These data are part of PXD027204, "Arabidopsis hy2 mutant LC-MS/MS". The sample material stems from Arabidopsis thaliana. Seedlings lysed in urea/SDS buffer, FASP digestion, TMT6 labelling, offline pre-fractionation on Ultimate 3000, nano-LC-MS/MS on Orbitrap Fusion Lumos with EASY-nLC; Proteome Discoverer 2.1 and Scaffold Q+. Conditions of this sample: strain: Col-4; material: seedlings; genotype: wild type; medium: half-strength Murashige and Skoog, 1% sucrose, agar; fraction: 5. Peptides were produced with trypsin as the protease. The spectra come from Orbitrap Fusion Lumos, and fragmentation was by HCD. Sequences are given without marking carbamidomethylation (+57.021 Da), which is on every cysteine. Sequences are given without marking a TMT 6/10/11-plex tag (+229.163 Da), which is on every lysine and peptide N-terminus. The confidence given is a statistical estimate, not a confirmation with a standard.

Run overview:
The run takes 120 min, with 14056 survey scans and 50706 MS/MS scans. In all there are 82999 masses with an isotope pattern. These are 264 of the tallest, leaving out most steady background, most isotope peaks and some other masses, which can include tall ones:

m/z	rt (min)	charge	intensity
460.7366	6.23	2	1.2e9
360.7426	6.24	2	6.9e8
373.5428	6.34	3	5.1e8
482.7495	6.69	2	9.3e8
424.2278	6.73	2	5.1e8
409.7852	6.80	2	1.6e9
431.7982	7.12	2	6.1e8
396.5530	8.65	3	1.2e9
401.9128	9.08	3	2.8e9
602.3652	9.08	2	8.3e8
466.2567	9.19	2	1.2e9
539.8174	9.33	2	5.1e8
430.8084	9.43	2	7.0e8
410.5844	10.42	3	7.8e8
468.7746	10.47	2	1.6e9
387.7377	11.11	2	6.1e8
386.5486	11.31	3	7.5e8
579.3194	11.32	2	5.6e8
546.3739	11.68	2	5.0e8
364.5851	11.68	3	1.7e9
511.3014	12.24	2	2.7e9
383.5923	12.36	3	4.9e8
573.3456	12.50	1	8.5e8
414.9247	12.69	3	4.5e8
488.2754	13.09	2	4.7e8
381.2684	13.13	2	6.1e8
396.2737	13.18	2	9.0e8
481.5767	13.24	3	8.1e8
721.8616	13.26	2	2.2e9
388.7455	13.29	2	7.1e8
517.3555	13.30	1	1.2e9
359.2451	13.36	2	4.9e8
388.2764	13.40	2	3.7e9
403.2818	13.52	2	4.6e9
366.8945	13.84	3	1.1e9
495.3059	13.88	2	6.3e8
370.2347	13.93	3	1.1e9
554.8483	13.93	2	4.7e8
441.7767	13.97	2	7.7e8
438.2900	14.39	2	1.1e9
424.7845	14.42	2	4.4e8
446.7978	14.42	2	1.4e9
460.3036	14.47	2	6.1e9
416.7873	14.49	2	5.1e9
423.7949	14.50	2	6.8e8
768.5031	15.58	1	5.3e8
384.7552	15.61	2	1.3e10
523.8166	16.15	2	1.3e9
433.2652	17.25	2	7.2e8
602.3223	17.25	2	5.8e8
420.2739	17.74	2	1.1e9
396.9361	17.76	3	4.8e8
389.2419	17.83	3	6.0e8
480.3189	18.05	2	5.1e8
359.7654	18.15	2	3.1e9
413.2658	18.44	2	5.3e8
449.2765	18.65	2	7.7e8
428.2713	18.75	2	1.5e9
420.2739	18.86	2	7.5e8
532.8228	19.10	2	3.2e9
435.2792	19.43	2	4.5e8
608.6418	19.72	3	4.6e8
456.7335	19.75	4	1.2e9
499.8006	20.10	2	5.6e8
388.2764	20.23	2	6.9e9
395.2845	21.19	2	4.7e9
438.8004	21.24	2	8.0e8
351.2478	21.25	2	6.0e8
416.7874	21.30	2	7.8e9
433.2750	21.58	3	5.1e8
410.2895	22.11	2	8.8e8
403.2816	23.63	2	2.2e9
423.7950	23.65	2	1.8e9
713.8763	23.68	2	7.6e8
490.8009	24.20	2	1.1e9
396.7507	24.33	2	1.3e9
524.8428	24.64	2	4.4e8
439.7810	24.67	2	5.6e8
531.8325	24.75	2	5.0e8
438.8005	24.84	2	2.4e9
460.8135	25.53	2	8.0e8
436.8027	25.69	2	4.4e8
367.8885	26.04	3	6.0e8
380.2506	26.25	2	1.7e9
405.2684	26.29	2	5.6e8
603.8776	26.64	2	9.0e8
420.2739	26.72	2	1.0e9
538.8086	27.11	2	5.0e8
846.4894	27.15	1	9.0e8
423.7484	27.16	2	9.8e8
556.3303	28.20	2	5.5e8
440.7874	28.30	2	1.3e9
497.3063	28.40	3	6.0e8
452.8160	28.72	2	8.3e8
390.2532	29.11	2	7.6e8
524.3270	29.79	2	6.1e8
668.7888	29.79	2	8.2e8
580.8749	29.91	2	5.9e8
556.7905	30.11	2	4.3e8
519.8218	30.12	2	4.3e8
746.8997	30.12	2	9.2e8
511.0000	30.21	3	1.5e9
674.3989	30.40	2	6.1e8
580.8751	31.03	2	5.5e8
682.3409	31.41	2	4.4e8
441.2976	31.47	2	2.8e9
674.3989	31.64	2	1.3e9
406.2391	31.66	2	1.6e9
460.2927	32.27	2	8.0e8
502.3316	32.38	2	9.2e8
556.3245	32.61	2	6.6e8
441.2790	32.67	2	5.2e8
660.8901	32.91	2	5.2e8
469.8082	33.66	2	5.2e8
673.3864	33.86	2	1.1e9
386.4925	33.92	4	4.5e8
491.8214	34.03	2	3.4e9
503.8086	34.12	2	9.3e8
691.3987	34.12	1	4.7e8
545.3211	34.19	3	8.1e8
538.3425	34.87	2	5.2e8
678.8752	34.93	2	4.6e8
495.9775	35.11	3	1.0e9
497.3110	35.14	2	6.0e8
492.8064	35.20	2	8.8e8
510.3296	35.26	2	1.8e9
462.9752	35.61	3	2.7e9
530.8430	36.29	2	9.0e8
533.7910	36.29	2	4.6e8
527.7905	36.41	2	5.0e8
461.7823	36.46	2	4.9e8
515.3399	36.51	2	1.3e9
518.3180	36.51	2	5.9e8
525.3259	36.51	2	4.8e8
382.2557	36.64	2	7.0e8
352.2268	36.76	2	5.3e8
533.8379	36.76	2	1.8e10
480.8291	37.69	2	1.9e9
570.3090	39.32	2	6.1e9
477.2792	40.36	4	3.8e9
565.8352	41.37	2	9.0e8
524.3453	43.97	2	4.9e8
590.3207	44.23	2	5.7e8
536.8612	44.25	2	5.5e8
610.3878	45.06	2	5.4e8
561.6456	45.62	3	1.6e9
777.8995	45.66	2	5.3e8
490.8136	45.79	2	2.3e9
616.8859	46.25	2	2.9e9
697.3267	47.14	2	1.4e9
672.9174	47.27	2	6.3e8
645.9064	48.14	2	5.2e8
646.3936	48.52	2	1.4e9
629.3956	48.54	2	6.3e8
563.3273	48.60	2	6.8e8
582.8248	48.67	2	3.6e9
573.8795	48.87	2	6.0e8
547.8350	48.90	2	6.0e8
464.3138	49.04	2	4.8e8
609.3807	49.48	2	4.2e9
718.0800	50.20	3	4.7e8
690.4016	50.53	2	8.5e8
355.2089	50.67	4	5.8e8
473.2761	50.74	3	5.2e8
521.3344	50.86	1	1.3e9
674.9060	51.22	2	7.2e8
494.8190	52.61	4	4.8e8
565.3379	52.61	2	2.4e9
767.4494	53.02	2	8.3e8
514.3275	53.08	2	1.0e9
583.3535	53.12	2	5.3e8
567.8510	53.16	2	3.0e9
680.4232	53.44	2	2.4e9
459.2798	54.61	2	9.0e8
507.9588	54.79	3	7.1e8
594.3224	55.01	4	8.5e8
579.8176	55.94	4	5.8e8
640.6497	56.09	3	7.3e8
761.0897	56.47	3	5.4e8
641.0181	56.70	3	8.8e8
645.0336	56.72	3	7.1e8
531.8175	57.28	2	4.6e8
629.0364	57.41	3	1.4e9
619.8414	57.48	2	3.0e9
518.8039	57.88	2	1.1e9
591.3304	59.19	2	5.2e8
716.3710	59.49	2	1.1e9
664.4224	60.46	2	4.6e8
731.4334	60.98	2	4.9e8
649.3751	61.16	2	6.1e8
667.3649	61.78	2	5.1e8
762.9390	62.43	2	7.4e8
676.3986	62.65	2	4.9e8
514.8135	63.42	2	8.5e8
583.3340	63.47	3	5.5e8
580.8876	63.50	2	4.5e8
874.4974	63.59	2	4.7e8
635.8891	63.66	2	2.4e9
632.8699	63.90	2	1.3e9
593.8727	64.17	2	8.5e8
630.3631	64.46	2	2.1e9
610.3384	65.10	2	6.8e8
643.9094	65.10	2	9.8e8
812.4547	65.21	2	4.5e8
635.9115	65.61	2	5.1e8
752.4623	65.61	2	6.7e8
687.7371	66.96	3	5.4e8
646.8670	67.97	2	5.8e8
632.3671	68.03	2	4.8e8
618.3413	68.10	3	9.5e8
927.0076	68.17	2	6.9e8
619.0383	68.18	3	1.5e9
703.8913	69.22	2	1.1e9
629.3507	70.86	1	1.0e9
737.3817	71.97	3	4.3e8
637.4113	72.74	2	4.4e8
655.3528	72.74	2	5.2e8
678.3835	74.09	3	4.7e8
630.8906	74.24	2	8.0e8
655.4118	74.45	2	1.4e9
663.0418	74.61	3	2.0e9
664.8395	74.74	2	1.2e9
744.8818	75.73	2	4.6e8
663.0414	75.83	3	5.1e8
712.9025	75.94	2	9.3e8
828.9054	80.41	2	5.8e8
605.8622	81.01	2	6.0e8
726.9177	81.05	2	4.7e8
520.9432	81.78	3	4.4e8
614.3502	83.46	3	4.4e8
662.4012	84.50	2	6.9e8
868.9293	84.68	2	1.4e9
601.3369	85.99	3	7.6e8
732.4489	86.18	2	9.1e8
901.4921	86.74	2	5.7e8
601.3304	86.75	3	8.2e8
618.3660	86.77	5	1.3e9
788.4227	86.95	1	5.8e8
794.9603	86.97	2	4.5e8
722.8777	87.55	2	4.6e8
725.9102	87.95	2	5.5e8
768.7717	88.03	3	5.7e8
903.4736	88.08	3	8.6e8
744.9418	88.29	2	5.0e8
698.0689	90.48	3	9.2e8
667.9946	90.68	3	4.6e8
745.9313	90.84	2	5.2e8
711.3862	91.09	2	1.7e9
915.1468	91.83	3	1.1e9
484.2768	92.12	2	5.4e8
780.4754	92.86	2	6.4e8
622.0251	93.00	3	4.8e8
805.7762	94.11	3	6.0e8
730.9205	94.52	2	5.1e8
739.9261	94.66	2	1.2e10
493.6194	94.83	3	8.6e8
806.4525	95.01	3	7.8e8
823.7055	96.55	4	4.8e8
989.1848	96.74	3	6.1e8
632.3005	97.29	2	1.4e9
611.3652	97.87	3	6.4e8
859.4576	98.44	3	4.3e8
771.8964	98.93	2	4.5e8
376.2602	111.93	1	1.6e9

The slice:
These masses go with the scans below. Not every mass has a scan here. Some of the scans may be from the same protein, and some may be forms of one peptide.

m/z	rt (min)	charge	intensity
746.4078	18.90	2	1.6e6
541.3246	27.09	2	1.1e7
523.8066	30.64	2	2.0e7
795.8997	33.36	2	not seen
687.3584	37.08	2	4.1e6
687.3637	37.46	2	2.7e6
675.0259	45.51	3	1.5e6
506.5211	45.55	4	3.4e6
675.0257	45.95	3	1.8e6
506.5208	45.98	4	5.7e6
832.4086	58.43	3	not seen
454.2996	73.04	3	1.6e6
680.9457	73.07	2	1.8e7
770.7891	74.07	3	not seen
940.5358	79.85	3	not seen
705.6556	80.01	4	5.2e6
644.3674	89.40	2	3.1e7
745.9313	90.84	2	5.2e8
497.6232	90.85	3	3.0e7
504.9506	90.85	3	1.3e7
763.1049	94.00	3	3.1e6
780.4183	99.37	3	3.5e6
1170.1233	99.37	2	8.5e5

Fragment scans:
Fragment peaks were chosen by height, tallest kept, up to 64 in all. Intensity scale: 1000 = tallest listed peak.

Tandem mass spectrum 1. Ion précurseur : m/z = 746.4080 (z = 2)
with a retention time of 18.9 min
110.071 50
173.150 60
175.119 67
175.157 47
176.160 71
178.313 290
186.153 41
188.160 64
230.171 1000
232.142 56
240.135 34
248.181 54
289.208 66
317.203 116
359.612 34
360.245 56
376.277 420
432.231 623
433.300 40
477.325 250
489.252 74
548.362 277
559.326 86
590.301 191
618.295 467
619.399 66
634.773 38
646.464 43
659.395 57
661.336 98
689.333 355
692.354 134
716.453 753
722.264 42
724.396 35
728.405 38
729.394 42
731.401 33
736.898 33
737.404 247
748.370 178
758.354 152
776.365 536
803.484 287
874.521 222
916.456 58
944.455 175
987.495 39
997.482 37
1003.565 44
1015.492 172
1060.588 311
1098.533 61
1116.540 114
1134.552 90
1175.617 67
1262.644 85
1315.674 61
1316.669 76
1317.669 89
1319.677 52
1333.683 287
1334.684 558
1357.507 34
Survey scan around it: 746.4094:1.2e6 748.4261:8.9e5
Putative IDs:
- SDGEASPAATK, probability 0.99
From: NAD(P)H-quinone oxidoreductase subunit O, chloroplastic (ndhO, Q9S829)
Fragment assignments: cleaved tag (230.171) | int(PAA) (240.135) | a1 (289.208) | b1 (317.203) | y1 (376.277) | b2 (432.231) | y2 (477.325) | b3 (489.252) | y3 (548.362) | a4 (590.301) | b4 (618.295) | y4 (619.399) | a5 (661.336) | b5 (689.333) | y5 (716.453) | p-H2O²⁺ (737.404) | a6 (748.370) | b6-H2O (758.354) | b6 (776.365) | y6 (803.484) | y7 (874.521) | a8 (916.456) | b8 (944.455) | a9 (987.495) | b9-H2O (997.482) | y8 (1003.565) | b9 (1015.492) | y9 (1060.588) | b10-H2O (1098.533) | b10 (1116.540) | y10 (1175.617)

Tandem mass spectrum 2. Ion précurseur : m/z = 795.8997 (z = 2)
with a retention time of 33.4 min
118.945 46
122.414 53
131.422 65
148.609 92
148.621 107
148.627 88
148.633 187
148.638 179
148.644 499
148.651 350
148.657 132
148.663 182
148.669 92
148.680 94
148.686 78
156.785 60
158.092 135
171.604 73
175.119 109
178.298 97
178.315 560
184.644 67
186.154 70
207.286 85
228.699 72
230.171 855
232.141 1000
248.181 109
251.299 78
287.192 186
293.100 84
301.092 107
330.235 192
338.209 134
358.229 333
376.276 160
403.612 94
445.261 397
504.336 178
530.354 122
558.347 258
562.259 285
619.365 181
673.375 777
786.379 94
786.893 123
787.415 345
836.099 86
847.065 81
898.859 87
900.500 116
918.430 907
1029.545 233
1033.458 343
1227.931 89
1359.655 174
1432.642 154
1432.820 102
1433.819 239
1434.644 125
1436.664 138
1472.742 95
Putative IDs:
- GASIN[+0.9840]NLEAGSDGR, probability 0.99
From: Monodehydroascorbate reductase, chloroplastic/mitochondrial (MDAR5, P92947)
Fragment assignments: y1-NH3 (158.092) | y1 (175.119) | cleaved tag (230.171) | y2 (232.141) | b1 (287.192) | a2 (330.235) | b2 (358.229) | b3 (445.261) | a4 (530.354) | b4 (558.347) | y6 (562.259) | b5 (673.375) | y8-H2O (786.379) | p-H2O²⁺ (786.893) | b6 (787.415) | b7 (900.500) | y9 (918.430) | b8 (1029.545) | y10 (1033.458) | b12 (1359.655)

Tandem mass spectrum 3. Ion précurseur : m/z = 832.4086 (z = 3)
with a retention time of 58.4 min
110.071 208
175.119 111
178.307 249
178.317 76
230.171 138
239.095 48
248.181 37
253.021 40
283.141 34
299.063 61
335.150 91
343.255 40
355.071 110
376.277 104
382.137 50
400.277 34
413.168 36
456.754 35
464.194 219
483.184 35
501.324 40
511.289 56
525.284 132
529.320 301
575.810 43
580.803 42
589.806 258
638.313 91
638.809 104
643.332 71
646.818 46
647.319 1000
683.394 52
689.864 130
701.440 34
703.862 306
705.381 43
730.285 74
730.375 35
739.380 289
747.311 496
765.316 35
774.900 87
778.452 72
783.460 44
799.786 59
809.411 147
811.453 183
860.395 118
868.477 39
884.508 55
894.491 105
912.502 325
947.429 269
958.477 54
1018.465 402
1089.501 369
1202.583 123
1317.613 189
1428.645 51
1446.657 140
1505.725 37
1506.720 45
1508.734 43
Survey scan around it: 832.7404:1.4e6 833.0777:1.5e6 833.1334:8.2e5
Putative IDs:
- IGEPGQTHEDLAASLPADECR, probability 0.99
From: Actin-depolymerizing factor 3 (ADF3, Q9ZSK4)
Fragment assignments: H immonium (110.071) | y1 (175.119) | cleaved tag (230.171) | int(PGQ) (283.141) | y2 (335.150) | b1 (343.255) | int(HED) (382.137) | b2 (400.277) | int(PADE) (413.168) | y3 (464.194) | int(THED) (483.184) | a3 (501.324) | b8²⁺ (525.284) | b3 (529.320) | b9-H2O²⁺ (580.803) | b9²⁺ (589.806) | b10-H2O²⁺ (638.313) | b10-NH3²⁺ (638.809) | b10²⁺ (647.319) | b5 (683.394) | b11²⁺ (703.862) | y6-NH3 (730.285) | b12-H2O²⁺ (730.375) | b12²⁺ (739.380) | y6 (747.311) | b13²⁺ (774.900) | a6 (783.460) | b14-H2O²⁺ (809.411) | b6 (811.453) | y7 (860.395) | a7 (884.508) | b7-H2O (894.491) | b7 (912.502) | y8 (947.429) | y9 (1018.465) | y10 (1089.501) | y11 (1202.583) | y12 (1317.613) | y13-H2O (1428.645) | y13 (1446.657)

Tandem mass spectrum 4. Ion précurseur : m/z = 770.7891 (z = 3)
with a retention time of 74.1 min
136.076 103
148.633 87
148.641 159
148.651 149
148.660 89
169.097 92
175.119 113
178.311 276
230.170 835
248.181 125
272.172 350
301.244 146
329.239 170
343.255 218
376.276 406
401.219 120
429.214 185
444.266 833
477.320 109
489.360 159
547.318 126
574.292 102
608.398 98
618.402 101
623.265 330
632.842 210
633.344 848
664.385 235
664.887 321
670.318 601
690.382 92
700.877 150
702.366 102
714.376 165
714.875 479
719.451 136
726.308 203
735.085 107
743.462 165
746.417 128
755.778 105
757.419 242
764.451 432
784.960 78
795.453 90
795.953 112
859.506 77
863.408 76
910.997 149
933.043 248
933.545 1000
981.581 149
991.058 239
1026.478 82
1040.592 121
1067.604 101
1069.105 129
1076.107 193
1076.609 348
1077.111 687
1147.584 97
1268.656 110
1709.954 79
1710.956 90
Putative IDs:
- VDPTVNKDYVTELK with an M+2 precursor, probability 0.98
From: Peroxidase 50 (PER50, Q43731)
Fragment assignments: Y immonium (136.076) | cleaved tag (230.170) | a1 (301.244) | b1 (329.239) | y1 (376.276) | b2 (444.266) | y2 (489.360) | y3 (618.402) | b8²⁺ (664.385) | b8²⁺ iso1 (664.887) | y4 (719.451) | b10²⁺ (795.453) | b10²⁺ iso1 (795.953) | y12²⁺ (933.043) | y12²⁺ iso1 (933.545) | y6 (981.581)

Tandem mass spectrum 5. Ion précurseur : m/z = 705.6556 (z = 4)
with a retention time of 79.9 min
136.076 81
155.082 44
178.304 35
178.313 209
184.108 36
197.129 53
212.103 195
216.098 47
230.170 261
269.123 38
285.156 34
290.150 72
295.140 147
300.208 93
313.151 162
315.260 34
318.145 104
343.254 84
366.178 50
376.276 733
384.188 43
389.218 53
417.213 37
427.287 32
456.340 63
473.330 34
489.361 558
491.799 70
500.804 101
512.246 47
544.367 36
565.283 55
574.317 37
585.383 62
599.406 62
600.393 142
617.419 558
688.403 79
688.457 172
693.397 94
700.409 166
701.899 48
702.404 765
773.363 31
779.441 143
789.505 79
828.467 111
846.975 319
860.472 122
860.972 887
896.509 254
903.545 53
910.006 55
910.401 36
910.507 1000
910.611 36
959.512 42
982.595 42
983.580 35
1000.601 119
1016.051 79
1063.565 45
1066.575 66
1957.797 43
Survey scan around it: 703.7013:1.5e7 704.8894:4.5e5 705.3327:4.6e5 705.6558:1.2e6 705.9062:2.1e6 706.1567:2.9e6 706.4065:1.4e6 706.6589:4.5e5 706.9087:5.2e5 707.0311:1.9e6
Putative IDs:
- ILEDQMSKPGYVPNTAQIK, probability 0.99
From: Tyrosine--tRNA ligase, chloroplastic/mitochondrial (EMB2768, Q9M876)
Fragment assignments: Y immonium (136.076) | int(PG) (155.082) | int(PN-CO) (184.108) | int(VP) (197.129) | int(PN) (212.103) | int(NT) (216.098) | cleaved tag (230.170) | int(PNT-H2O) (295.140) | int(PNT) (313.151) | a1 (315.260) | int(PGY) (318.145) | b1 (343.254) | y1 (376.276) | int(PNTA) (384.188) | int(PGYV) (417.213) | b2 (456.340) | y2 (489.361) | y7-H2O²⁺ (491.799) | y7²⁺ (500.804) | int(PNTAQ) (512.246) | b3 (585.383) | y3-H2O (599.406) | y3-NH3 (600.393) | y3 (617.419) | y4 (688.457) | b8-H2O²⁺ (693.397) | b4 (700.409) | b8²⁺ (702.404) | b10²⁺ (779.441) | y5 (789.505) | b5 (828.467) | b11²⁺ (860.972) | y6 (903.545) | b12²⁺ (910.507) | b6 (959.512) | y7-H2O (982.595) | y7-NH3 (983.580) | y7 (1000.601) | b14²⁺ (1016.051) | b15²⁺ (1066.575)

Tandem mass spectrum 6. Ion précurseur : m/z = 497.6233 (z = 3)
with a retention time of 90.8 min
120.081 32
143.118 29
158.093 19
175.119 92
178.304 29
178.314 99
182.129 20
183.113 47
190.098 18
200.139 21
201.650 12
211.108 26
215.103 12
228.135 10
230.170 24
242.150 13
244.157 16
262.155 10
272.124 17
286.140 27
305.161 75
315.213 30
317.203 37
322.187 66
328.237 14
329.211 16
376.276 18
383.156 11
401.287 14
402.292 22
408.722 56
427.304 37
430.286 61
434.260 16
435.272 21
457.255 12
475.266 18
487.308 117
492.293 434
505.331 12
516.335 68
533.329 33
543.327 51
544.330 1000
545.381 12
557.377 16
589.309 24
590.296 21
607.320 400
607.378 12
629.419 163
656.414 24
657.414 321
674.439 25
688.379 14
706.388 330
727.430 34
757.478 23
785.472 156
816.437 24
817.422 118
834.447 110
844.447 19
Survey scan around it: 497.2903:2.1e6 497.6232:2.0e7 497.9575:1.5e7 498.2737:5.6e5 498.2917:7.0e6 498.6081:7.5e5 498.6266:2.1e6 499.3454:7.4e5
Putative IDs:
- SIGGIQVDGLFR, probability 0.99
From: Monodehydroascorbate reductase, chloroplastic/mitochondrial (MDAR5, P92947)
Fragment assignments: F immonium (120.081) | y1-NH3 (158.093) | y1 (175.119) | int(QV-CO) (200.139) | int(VD) (215.103) | int(QV) (228.135) | cleaved tag (230.170) | int(IQ) (242.150) | int(VDG) (272.124) | int(DGL) (286.140) | y2-NH3 (305.161) | b1 (317.203) | y2 (322.187) | a2 (402.292) | y7-H2O²⁺ (408.722) | b2 (430.286) | y3 (435.272) | y4-NH3 (475.266) | b3 (487.308) | y4 (492.293) | a4 (516.335) | b4 (544.330) | y5-H2O (589.309) | y5-NH3 (590.296) | y5 (607.320) | a5 (629.419) | b5 (657.414) | y6-H2O (688.379) | y6 (706.388) | a6 (757.478) | b6 (785.472) | y7-H2O (816.437) | y7-NH3 (817.422) | y7 (834.447)

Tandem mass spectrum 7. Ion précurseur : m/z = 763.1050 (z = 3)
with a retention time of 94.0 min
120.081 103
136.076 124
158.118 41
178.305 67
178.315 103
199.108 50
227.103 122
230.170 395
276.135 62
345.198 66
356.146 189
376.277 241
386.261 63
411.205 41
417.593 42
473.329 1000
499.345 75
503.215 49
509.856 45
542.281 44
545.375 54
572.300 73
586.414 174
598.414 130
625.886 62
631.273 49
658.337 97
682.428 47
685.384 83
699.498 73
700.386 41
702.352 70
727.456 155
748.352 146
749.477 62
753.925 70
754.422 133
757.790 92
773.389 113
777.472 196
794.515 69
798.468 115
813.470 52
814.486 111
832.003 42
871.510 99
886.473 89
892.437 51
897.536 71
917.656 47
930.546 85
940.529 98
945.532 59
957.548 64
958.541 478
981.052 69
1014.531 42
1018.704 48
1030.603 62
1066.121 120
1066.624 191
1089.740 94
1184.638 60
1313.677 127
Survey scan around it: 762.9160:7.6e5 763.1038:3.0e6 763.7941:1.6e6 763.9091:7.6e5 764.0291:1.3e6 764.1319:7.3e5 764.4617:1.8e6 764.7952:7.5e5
Putative IDs:
- GVLVESGSPEEFQLLPK, probability 0.99
From: Monodehydroascorbate reductase, chloroplastic/mitochondrial (MDAR5, P92947)
Fragment assignments: F immonium (120.081) | int(PE-CO) (199.108) | int(PE) (227.103) | cleaved tag (230.170) | int(FQ) (276.135) | int(PEE) (356.146) | y1 (376.277) | b2 (386.261) | y2 (473.329) | b3 (499.345) | int(PEEF) (503.215) | y3 (586.414) | b4 (598.414) | int(PEEFQ) (631.273) | y4 (699.498) | y10-NH3²⁺ (700.386) | b5 (727.456) | b6 (814.486) | b7 (871.510) | y14-NH3²⁺ (886.473) | a8 (930.546) | b8-H2O (940.529) | b8 (958.541) | b10 (1184.638) | b11 (1313.677)

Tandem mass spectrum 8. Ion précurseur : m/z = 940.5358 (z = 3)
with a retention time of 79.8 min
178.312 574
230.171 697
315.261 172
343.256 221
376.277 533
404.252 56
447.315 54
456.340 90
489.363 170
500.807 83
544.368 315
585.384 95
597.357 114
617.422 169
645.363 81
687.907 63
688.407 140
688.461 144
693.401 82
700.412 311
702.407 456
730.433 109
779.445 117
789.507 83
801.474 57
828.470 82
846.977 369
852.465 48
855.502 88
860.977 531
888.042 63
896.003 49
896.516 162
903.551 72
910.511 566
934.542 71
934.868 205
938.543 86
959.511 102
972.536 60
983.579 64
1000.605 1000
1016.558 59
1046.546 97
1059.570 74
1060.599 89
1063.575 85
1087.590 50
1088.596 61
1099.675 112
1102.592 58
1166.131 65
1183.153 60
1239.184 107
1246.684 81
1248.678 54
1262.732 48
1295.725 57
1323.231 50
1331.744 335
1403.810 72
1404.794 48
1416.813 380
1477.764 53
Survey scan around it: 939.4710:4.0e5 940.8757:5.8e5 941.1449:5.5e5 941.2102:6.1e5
The same neutral mass as scan 5, at another charge and at about the same time. Recurring here: that scan's y1, y2, y3, y4, y5, y6, y7 and y7²⁺.
Putative IDs:
- ILEDQMSKPGYVPNTAQIK, probability 0.99
From: Tyrosine--tRNA ligase, chloroplastic/mitochondrial (EMB2768, Q9M876)
Fragment assignments: cleaved tag (230.171) | a1 (315.261) | b1 (343.256) | y1 (376.277) | b2 (456.340) | y2 (489.363) | y7²⁺ (500.807) | b3 (585.384) | y3 (617.422) | y4 (688.461) | b8-H2O²⁺ (693.401) | b4 (700.412) | b8²⁺ (702.407) | b10²⁺ (779.445) | y5 (789.507) | b5 (828.470) | b11-NH3²⁺ (852.465) | b11²⁺ (860.977) | y6 (903.551) | b12²⁺ (910.511) | p-H2O³⁺ (934.542) | p-NH3³⁺ (934.868) | b6 (959.511) | y7-NH3 (983.579) | y7 (1000.605) | b7 (1046.546) | y15²⁺ (1060.599) | y8 (1099.675) | b17²⁺ (1166.131) | y18²⁺ (1239.184) | y9 (1262.732) | b8 (1403.810) | y11 (1416.813)

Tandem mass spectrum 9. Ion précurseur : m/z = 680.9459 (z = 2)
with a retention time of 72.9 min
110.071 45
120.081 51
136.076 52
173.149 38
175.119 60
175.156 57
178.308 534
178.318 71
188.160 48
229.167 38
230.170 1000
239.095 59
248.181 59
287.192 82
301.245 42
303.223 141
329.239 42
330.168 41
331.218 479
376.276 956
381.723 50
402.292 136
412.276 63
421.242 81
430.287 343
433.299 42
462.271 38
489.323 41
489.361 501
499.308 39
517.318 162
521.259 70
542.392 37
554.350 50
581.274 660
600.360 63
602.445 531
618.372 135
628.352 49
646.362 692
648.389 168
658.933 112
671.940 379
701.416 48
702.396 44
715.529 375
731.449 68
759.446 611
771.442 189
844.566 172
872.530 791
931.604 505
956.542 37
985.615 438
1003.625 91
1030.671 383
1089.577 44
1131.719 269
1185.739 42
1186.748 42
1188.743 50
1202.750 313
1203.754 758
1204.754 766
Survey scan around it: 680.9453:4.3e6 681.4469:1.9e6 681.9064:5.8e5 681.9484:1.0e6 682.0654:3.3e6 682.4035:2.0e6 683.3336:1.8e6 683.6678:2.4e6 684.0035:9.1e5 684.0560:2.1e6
Putative IDs:
- TVSEILIK, probability 0.99
From: Pulmonary surfactant-associated protein B (AT9943_LOCUS13360, A0A7G2EQK4)
Fragment assignments: cleaved tag (230.170) | a1 (303.223) | int(SEI) (330.168) | b1 (331.218) | y1 (376.276) | a2 (402.292) | b2-H2O (412.276) | b2 (430.287) | a3 (489.323) | y2 (489.361) | b3-H2O (499.308) | b3 (517.318) | y3 (602.445) | a4 (618.372) | b4-H2O (628.352) | b4 (646.362) | p-H2O²⁺ (671.940) | y4 (715.529) | a5 (731.449) | b5 (759.446) | y5 (844.566) | b6 (872.530) | y6 (931.604) | b7 (985.615) | y7 (1030.671)

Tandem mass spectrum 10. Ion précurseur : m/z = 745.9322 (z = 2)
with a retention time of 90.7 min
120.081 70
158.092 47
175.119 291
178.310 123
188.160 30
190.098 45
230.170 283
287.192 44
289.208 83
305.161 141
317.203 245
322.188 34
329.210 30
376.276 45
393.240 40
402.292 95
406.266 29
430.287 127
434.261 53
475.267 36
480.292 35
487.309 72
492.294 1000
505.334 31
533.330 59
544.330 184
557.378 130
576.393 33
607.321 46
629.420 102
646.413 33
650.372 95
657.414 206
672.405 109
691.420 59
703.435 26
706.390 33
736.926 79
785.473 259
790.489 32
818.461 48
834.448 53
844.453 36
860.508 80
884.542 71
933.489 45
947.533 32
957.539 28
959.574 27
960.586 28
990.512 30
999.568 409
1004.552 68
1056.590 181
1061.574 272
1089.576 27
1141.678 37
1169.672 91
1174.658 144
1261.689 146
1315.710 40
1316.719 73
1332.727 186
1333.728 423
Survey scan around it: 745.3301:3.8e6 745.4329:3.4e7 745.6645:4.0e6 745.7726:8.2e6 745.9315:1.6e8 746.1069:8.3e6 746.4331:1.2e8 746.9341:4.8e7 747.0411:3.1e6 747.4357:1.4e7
The same neutral mass as scan 6, in a different charge state and at about the same time. The peaks in common include scan 6's b5, b6, y1, y2, y4, y5, y6 and y7.
Putative IDs:
- SIGGIQVDGLFR, probability 0.99
From: Monodehydroascorbate reductase, chloroplastic/mitochondrial (MDAR5, P92947)
Fragment assignments: F immonium (120.081) | y1-NH3 (158.092) | y1 (175.119) | cleaved tag (230.170) | a1 (289.208) | y2-NH3 (305.161) | b1 (317.203) | y2 (322.188) | a2 (402.292) | b2 (430.287) | y4-NH3 (475.267) | b3 (487.309) | y4 (492.294) | b4 (544.330) | y5 (607.321) | a5 (629.420) | b5 (657.414) | y6 (706.390) | p-H2O²⁺ (736.926) | b6 (785.473) | y7 (834.448) | b7 (884.542) | y8 (947.533) | b8 (999.568) | y9 (1004.552) | b9 (1056.590) | y10 (1061.574) | a10 (1141.678) | b10 (1169.672) | y11 (1174.658)

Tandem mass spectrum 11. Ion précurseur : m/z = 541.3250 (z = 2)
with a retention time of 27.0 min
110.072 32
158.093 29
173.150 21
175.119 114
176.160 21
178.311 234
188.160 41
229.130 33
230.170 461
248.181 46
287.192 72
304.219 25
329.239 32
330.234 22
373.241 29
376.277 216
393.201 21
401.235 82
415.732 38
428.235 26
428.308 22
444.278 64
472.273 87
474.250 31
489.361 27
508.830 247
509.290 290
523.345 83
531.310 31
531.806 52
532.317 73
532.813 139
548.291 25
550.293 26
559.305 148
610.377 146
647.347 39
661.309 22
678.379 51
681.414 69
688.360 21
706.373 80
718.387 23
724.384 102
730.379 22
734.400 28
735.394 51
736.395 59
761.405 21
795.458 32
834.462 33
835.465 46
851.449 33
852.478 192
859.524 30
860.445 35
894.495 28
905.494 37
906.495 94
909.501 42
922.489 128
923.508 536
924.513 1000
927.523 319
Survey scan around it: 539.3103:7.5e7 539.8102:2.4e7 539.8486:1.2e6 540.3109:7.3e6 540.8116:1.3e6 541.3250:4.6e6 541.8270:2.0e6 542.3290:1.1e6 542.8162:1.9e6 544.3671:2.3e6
Putative IDs: unknown

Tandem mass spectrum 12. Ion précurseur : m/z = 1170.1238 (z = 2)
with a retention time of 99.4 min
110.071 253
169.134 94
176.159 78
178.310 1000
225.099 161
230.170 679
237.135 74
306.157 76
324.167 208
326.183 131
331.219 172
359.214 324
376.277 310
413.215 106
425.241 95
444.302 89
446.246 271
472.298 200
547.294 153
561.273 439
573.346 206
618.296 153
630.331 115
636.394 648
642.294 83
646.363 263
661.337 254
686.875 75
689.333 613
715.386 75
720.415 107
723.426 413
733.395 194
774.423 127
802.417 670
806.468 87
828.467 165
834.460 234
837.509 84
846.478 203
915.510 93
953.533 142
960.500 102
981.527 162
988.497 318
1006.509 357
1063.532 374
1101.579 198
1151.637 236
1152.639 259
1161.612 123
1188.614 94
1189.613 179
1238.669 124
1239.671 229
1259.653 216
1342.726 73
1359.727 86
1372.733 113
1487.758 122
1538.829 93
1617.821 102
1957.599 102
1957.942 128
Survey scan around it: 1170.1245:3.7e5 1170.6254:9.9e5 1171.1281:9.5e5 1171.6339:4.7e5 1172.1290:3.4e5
Putative IDs:
- SEDGAIWLSPSMLSPYK, probability 0.99
From: Tyrosine--tRNA ligase, chloroplastic/mitochondrial (EMB2768, Q9M876)
Fragment assignments: cleaved tag (230.170) | y1 (376.277) | b2 (446.246) | b3 (561.273) | b4 (618.296) | y3 (636.394) | a5 (661.337) | b5 (689.333) | y4 (723.426) | a6 (774.423) | b6 (802.417) | a7 (960.500) | b7 (988.497) | b8 (1101.579) | y8 (1151.637) | y8 iso1 (1152.639) | p-NH3²⁺ (1161.612) | b9 (1188.614) | y9 (1238.669)
Probable co-eluting peptide: TDTVSLCGPVIDEIVVSHVA (2+), giving y3 (326.183) | y4 (413.215) | b3 (547.294) | b4 (646.363) | b5 (733.395) | b6 (846.478) | b7 (1006.509) | b8 (1063.532) | b10 (1259.653) | b11 (1372.733) | b12 (1487.758)

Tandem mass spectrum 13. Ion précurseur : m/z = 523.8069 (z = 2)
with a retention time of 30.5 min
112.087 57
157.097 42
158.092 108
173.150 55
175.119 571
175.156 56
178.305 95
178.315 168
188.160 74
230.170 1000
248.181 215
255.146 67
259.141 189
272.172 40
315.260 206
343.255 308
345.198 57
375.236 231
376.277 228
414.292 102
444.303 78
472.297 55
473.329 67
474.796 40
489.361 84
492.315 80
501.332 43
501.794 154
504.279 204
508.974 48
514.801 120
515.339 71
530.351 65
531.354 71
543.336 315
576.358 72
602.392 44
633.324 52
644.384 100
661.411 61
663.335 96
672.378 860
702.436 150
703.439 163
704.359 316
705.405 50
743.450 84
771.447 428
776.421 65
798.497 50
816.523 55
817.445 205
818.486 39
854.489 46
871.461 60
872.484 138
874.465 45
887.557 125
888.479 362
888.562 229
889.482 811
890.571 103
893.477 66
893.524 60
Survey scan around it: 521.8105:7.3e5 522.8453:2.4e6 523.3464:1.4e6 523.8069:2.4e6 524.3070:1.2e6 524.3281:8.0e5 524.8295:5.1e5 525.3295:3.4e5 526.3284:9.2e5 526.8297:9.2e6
Putative IDs:
- LAEEVTR, probability 0.90
- IAEEVTR, probability 0.05
Leucine and isoleucine cannot be told apart here.
From: Tyrosine--tRNA ligase, chloroplastic/mitochondrial (EMB2768, Q9M876) (or a close relative)
Fragment assignments (best match): R-NH3 immonium (112.087) | y1-NH3 (158.092) | y1 (175.119) | cleaved tag (230.170) | y2-NH3 (259.141) | a1 (315.260) | b1 (343.255) | y3 (375.236) | b2 (414.292) | y4 (504.279) | p-H2O²⁺ (514.801) | a3 (515.339) | b3 (543.336) | y5 (633.324) | a4 (644.384) | b4 (672.378) | y6 (704.359) | a5 (743.450) | b5 (771.447) | b6-H2O (854.489)

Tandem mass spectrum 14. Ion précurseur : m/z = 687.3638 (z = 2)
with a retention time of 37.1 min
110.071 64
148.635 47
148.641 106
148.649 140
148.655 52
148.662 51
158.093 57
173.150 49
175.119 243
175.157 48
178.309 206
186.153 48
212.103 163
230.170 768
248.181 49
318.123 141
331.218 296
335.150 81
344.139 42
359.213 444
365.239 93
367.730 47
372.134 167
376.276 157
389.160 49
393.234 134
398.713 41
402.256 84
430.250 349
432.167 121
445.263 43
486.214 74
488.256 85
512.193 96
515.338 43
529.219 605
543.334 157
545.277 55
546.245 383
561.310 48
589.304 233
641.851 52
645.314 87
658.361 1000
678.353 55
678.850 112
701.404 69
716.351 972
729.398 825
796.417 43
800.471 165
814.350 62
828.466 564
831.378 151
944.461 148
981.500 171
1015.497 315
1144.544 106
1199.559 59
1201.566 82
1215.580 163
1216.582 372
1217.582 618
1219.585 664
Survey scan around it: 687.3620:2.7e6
Putative IDs:
- EALDAVPNCR, probability 0.90
From: Peroxidase 50 (PER50, Q43731)
Fragment assignments: y1-NH3 (158.093) | y1 (175.119) | int(PN) (212.103) | cleaved tag (230.170) | y2-NH3 (318.123) | a1 (331.218) | y2 (335.150) | b1 (359.213) | int(PNC) (372.134) | a2 (402.256) | b2 (430.250) | y3-NH3 (432.167) | a3 (515.338) | y4-NH3 (529.219) | b3 (543.334) | y4 (546.245) | y5 (645.314) | b4 (658.361) | p-H2O²⁺ (678.353) | a5 (701.404) | y6 (716.351) | b5 (729.398) | a6 (800.471) | y7-NH3 (814.350) | b6 (828.466) | y7 (831.378) | y8 (944.461) | y9 (1015.497)

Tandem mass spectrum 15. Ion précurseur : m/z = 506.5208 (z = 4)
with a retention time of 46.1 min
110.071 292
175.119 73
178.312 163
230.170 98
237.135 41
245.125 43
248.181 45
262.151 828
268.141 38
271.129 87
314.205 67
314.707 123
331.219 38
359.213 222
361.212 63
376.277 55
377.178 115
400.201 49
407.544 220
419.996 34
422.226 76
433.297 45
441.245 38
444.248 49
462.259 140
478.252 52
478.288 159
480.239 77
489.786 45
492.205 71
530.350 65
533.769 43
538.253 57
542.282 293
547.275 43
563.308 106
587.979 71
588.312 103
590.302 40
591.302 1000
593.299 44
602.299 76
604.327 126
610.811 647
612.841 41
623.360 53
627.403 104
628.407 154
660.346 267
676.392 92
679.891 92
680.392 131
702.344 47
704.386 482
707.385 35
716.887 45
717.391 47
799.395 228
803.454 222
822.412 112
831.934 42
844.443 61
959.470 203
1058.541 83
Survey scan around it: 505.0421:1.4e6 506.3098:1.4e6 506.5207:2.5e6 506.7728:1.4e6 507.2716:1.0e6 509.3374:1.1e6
Putative IDs:
- MTEIVHQRPPIDDSR, probability 0.99
From: Probable transcription factor At3g04930 (At3g04930, Q9CAV7) (or a close relative)
Fragment assignments: H immonium (110.071) | y1 (175.119) | cleaved tag (230.170) | int(VH) (237.135) | y2-NH3 (245.125) | y2 (262.151) | b1 (361.212) | y3 (377.178) | y7²⁺ (400.201) | y10³⁺ (407.544) | int(HQR) (422.226) | b9³⁺ (441.245) | b2-H2O (444.248) | b2 (462.259) | y8²⁺ (478.252) | y4 (492.205) | y9-NH3²⁺ (533.769) | int(PPIDD) (538.253) | y9²⁺ (542.282) | a3 (563.308) | b13³⁺ (587.979) | b13³⁺ iso1 (588.312) | b3 (591.302) | y10-NH3²⁺ (602.299) | b8-NH3²⁺ (604.327) | y10²⁺ (610.811) | b8²⁺ (612.841) | y11²⁺ (660.346) | a4 (676.392) | y6 (702.344) | b4 (704.386) | y12²⁺ (716.887) | y12²⁺ iso1 (717.391) | y7 (799.395) | b5 (803.454) | y14²⁺ (831.934)

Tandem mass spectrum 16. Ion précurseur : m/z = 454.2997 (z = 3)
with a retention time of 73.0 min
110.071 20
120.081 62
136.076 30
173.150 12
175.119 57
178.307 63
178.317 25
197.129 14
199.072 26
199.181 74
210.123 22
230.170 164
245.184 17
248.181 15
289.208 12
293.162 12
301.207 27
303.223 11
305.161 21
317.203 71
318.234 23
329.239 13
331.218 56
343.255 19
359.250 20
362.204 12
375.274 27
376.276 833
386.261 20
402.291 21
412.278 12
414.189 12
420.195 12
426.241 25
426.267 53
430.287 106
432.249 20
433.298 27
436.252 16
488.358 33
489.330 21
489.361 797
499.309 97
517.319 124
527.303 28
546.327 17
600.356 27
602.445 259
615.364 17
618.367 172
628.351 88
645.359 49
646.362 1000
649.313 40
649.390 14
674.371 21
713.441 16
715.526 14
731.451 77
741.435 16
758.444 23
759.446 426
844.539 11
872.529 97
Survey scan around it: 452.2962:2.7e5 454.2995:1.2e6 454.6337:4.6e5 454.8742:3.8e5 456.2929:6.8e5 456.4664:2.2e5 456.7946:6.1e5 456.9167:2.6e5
The same neutral mass as scan 9, in a different charge state and at about the same time. The peaks in common include scan 9's b3, b4, b5, b6, y1, y2, y3 and y4.
Putative IDs:
- TVSEILIK, probability 0.99
From: Pulmonary surfactant-associated protein B (AT9943_LOCUS13360, A0A7G2EQK4)
Fragment assignments: cleaved tag (230.170) | y2²⁺ (245.184) | a1 (303.223) | b1 (331.218) | y1-NH3 (359.250) | y1 (376.276) | a2 (402.291) | b2-H2O (412.278) | b2 (430.287) | y2 (489.361) | b3-H2O (499.309) | b3 (517.319) | y3 (602.445) | a4 (618.367) | b4-H2O (628.351) | b4 (646.362) | y4 (715.526) | a5 (731.451) | b5-H2O (741.435) | b5 (759.446) | a6 (844.539) | b6 (872.529)

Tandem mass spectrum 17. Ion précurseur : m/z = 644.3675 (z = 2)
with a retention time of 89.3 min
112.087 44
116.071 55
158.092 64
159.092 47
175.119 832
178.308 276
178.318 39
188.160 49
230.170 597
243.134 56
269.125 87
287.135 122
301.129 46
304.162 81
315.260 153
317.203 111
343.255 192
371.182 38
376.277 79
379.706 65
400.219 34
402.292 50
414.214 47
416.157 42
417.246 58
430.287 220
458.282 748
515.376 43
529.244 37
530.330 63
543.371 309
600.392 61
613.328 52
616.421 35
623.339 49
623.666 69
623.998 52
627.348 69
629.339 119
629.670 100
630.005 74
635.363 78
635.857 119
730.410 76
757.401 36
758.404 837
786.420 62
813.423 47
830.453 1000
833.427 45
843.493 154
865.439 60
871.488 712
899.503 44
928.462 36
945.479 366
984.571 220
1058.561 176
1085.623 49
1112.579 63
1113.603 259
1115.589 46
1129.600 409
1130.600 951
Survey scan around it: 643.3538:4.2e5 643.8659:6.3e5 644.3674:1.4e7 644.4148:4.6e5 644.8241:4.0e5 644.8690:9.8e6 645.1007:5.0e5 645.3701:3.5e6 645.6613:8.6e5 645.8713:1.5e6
Putative IDs:
- LDWNLIER, probability 0.99
From: Tyrosine--tRNA ligase, chloroplastic/mitochondrial (EMB2768, Q9M876)
Fragment assignments: R-NH3 immonium (112.087) | y1-NH3 (158.092) | W immonium (159.092) | y1 (175.119) | cleaved tag (230.170) | int(IE) (243.134) | y2-NH3 (287.135) | int(WN) (301.129) | y2 (304.162) | a1 (315.260) | b1 (343.255) | y3-NH3 (400.219) | int(WNL) (414.214) | int(DWN) (416.157) | y3 (417.246) | a2 (430.287) | b2 (458.282) | int(DWNL) (529.244) | y4 (530.330) | y5-NH3 (627.348) | p-H2O²⁺ (635.363) | p-NH3²⁺ (635.857) | a4 (730.410) | b4 (758.404) | y6-NH3 (813.423) | y6 (830.453) | a5 (843.493) | b5 (871.488) | y7-NH3 (928.462) | y7 (945.479) | b6 (984.571)

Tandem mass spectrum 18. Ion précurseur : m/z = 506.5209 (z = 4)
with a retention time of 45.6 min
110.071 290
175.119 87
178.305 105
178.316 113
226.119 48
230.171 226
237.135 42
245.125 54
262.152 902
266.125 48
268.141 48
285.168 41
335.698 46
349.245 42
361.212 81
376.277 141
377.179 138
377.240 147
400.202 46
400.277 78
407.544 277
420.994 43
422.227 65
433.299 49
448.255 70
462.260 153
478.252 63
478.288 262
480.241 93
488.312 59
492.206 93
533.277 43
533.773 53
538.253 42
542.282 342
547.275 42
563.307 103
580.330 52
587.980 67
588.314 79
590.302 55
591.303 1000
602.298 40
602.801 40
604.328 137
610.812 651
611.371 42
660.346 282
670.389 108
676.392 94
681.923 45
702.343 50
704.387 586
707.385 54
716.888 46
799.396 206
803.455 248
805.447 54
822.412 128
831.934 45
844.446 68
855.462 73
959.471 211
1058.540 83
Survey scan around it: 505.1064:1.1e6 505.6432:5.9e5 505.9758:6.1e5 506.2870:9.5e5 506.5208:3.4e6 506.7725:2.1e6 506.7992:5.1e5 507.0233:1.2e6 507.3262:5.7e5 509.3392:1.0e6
The same precursor as scan 15. Shared peaks include scan 15's y7²⁺, y8²⁺, y9²⁺, y10²⁺, y10³⁺, y11²⁺, y12²⁺ and y14²⁺.
Putative IDs:
- MTEIVHQRPPIDDSR, probability 0.99
From: Probable transcription factor At3g04930 (At3g04930, Q9CAV7) (or a close relative)
Fragment assignments: H immonium (110.071) | y1 (175.119) | cleaved tag (230.171) | int(VH) (237.135) | y2-NH3 (245.125) | y2 (262.152) | int(HQ) (266.125) | int(QR) (285.168) | b1 (361.212) | y3 (377.179) | y7²⁺ (400.202) | y10³⁺ (407.544) | int(HQR) (422.227) | b2 (462.260) | y8²⁺ (478.252) | y4 (492.206) | y9-H2O²⁺ (533.277) | y9-NH3²⁺ (533.773) | int(PPIDD) (538.253) | y9²⁺ (542.282) | a3 (563.307) | b13³⁺ (587.980) | b13³⁺ iso1 (588.314) | b3 (591.303) | y10-NH3²⁺ (602.298) | y10-NH3²⁺ iso1 (602.801) | b8-NH3²⁺ (604.328) | y10²⁺ (610.812) | y11²⁺ (660.346) | a4 (676.392) | y6 (702.343) | b4 (704.387) | y12²⁺ (716.888) | y7 (799.396) | b5 (803.455) | y14²⁺ (831.934)

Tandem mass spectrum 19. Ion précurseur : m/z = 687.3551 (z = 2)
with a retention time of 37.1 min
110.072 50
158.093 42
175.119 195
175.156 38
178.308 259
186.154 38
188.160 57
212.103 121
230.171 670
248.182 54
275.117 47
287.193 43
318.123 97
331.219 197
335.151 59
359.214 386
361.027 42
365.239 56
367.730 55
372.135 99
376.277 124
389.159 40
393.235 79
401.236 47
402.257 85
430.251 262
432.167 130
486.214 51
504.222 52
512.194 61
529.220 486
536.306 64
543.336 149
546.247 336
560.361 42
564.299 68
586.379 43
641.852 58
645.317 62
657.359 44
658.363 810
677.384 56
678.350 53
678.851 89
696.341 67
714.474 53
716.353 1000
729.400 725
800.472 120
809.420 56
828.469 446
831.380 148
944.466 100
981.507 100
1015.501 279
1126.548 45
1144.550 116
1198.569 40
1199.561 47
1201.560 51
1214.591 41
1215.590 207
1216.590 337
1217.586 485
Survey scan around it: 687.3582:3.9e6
Same precursor as scan 14 and at about the same time. The peaks in common include that scan's y1, y2, y4, y5, y6, y7, y8 and y9.
Putative IDs:
- EALDAVPNCR, probability 0.99
From: Peroxidase 50 (PER50, Q43731)
Fragment assignments: y1-NH3 (158.093) | y1 (175.119) | int(PN) (212.103) | cleaved tag (230.171) | y2-NH3 (318.123) | a1 (331.219) | y2 (335.151) | b1 (359.214) | int(PNC) (372.135) | a2 (402.257) | b2 (430.251) | y3-NH3 (432.167) | y4-NH3 (529.220) | b3 (543.336) | y4 (546.247) | y5 (645.317) | b4 (658.363) | p-H2O²⁺ (678.350) | p-NH3²⁺ (678.851) | y6 (716.353) | b5 (729.400) | a6 (800.472) | b6 (828.469) | y7 (831.380) | y8 (944.466) | y9 (1015.501)

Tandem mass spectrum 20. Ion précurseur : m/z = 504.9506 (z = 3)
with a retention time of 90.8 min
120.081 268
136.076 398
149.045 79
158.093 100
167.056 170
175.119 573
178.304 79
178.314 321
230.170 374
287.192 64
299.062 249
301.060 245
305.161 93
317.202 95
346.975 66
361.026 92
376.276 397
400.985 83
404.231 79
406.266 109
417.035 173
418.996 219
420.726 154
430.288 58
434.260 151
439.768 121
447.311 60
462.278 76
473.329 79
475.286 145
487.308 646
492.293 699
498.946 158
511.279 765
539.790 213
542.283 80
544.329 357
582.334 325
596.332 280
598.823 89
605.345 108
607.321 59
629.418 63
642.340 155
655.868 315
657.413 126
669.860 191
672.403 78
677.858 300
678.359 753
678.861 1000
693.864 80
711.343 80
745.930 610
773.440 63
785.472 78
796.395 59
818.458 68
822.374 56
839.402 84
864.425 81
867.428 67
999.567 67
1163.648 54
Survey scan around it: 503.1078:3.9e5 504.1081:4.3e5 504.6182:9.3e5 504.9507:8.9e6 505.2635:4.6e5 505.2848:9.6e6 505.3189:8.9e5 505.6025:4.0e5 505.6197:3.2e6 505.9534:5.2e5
Against scan 10, this peptide measures about 21.98 Da heavier. The peaks in common include that scan's b1, b2, b3, b4, b5, b6, y1 and y4.
Putative IDs:
- SIGGIQVDGLFR with a sodium ion in place of a proton (+21.982 Da); the site is not settled, probability 0.90
From: Monodehydroascorbate reductase, chloroplastic/mitochondrial (MDAR5, P92947)
Fragment assignments: F immonium (120.081) | y1-NH3 (158.093) | y1 (175.119) | cleaved tag (230.170) | y2-NH3 (305.161) | b1 (317.202) | b2 (430.288) | b3 (487.308) | y4 (492.293) | p-H2O³⁺ (498.946) | y10²⁺ (542.283) | b4 (544.329) | y11²⁺ (598.823) | a5 (629.418) | b5 (657.413) | y6-NH3 (711.343) | b6 (785.472) | y7-NH3 (839.402)

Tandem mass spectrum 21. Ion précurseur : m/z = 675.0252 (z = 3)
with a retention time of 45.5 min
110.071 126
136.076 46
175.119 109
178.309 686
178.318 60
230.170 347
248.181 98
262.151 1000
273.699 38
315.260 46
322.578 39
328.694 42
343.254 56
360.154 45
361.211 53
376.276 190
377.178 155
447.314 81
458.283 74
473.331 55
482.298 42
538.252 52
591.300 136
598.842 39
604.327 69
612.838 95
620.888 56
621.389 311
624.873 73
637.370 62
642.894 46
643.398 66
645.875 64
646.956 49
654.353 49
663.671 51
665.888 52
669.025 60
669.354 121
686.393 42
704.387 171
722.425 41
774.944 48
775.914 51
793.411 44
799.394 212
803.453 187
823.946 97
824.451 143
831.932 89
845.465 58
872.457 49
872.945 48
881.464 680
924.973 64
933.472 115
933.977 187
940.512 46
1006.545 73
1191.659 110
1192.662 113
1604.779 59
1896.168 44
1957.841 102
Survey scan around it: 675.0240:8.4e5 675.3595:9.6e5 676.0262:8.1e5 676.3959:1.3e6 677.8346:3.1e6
Same neutral mass as scan 15, at another charge. The peaks in common include that scan's b4, b5, b8²⁺, y1, y2, y3, y7 and y14²⁺.
Putative IDs:
- MTEIVHQRPPIDDSR, probability 0.99
From: Probable transcription factor At3g04930 (At3g04930, Q9CAV7) (or a close relative)
Fragment assignments: H immonium (110.071) | y1 (175.119) | cleaved tag (230.170) | y2 (262.151) | y3-NH3 (360.154) | b1 (361.211) | y3 (377.178) | int(PPIDD) (538.252) | b3 (591.300) | b8-NH3²⁺ (604.327) | b8²⁺ (612.838) | p-H2O³⁺ (669.025) | p-NH3³⁺ (669.354) | b4 (704.387) | y7 (799.394) | b5 (803.453) | b12²⁺ (823.946) | b12²⁺ iso1 (824.451) | y14²⁺ (831.932) | b13-H2O²⁺ (872.457) | b13-NH3²⁺ (872.945) | b13²⁺ (881.464) | b14²⁺ (924.973) | b6 (940.512)

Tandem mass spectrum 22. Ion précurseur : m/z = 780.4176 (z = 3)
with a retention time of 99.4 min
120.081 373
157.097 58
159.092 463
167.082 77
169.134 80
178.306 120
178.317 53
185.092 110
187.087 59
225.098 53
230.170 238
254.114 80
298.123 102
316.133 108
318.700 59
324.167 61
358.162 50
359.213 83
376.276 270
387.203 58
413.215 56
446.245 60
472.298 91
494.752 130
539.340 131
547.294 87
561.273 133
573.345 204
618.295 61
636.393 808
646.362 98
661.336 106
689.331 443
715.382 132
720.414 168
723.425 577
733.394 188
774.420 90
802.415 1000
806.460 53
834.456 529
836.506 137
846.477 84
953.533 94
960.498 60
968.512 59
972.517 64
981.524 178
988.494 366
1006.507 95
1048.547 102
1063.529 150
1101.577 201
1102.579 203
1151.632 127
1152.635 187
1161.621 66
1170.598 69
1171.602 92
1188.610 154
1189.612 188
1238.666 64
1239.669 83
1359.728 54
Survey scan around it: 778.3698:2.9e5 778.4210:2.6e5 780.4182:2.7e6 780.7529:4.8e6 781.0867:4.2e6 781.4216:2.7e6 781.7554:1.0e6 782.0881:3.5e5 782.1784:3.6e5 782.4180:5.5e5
Same neutral mass as scan 12, in a different charge state and at about the same time. Shared peaks include scan 12's b7, b8, b9, y1, y3, y4, y8 and y9.
Putative IDs:
- SEDGAIWLSPSMLSPYK, probability 0.99
From: Tyrosine--tRNA ligase, chloroplastic/mitochondrial (EMB2768, Q9M876)
Fragment assignments: int(SP-CO) (157.097) | W immonium (159.092) | int(SP-H2O) (167.082) | int(SP) (185.092) | cleaved tag (230.170) | int(PSM-H2O) (298.123) | int(PSM) (316.133) | y3²⁺ (318.700) | y1 (376.276) | int(WLS) (387.203) | b2 (446.245) | y2 (539.340) | b3 (561.273) | b4 (618.295) | y3 (636.393) | a5 (661.336) | b5 (689.331) | y4 (723.425) | p-H2O³⁺ (774.420) | b6 (802.415) | y5 (836.506) | a7 (960.498) | b7 (988.494) | b8 (1101.577) | b8 iso1 (1102.579) | y8 (1151.632) | b9-H2O (1170.598) | b9-H2O iso1 (1171.602) | b9 (1188.610) | b9 iso1 (1189.612) | y9 (1238.666) | y9 iso1 (1239.669)
Probable co-eluting peptide: TDTVSLCGPVIDEIVVSHVA (3+), giving y4 (413.215) | b3 (547.294) | b4 (646.362) | b5 (733.394) | b6 (846.477) | y9 (968.512) | b7 (1006.507) | b8 (1063.529)

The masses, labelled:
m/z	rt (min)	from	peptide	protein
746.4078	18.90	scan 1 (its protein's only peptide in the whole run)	SDGEASPAATK	ndhO (rests on one peptide)
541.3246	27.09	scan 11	no label	-
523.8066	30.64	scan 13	LAEEVTR	EMB2768 (or a close relative)
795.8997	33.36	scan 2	GASIN[+0.9840]NLEAGSDGR	MDAR5
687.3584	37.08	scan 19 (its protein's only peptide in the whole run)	EALDAVPNCR	PER50 (rests on one peptide)
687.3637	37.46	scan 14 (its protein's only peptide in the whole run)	EALDAVPNCR	PER50 (rests on one peptide)
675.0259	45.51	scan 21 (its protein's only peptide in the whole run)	MTEIVHQRPPIDDSR	At3g04930 (or a close relative) (rests on one peptide)
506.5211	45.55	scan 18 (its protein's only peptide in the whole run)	MTEIVHQRPPIDDSR	At3g04930 (or a close relative) (rests on one peptide)
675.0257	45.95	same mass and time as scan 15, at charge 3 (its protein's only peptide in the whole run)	MTEIVHQRPPIDDSR	At3g04930 (or a close relative) (rests on one peptide)
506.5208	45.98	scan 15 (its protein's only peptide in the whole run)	MTEIVHQRPPIDDSR	At3g04930 (or a close relative) (rests on one peptide)
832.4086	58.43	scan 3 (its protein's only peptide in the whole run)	IGEPGQTHEDLAASLPADECR	ADF3 (rests on one peptide)
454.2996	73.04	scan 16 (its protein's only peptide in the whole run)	TVSEILIK	Pulmonary surfactant-associated protein B (A0A7G2EQK4) (rests on one peptide)
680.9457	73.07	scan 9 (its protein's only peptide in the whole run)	TVSEILIK	Pulmonary surfactant-associated protein B (A0A7G2EQK4) (rests on one peptide)
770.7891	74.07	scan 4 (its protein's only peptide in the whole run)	VDPTVNKDYVTELK with an M+2 precursor	PER50 (rests on one peptide)
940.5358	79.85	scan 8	ILEDQMSKPGYVPNTAQIK	EMB2768
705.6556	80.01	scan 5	ILEDQMSKPGYVPNTAQIK	EMB2768
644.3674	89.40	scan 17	LDWNLIER	EMB2768
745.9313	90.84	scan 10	SIGGIQVDGLFR	MDAR5
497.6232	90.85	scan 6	SIGGIQVDGLFR	MDAR5
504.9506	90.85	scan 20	SIGGIQVDGLFR with a sodium ion in place of a proton (+21.982 Da); the site is not settled	MDAR5
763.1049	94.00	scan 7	GVLVESGSPEEFQLLPK	MDAR5
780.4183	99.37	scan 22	SEDGAIWLSPSMLSPYK	EMB2768
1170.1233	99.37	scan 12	SEDGAIWLSPSMLSPYK	EMB2768

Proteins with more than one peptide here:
- Scans 2, 6, 7, 10 and 20: 3 peptides of Monodehydroascorbate reductase, chloroplastic/mitochondrial (MDAR5, P92947). These scans cover residues 278-291, 329-340 and 445-461 of its 493 residues.
- Scans 4, 14 and 19: 2 peptides of Peroxidase 50 (PER50, Q43731). These scans cover residues 111-120 and 220-233 of its 329 residues.
- Scans 5, 8, 12, 13, 17 and 22: 4 peptides of Tyrosine--tRNA ligase, chloroplastic/mitochondrial (EMB2768, Q9M876). These scans cover residues 322-338, 368-393 and 419-426 of its 511 residues. 1 of the peptides could also come from a close relative.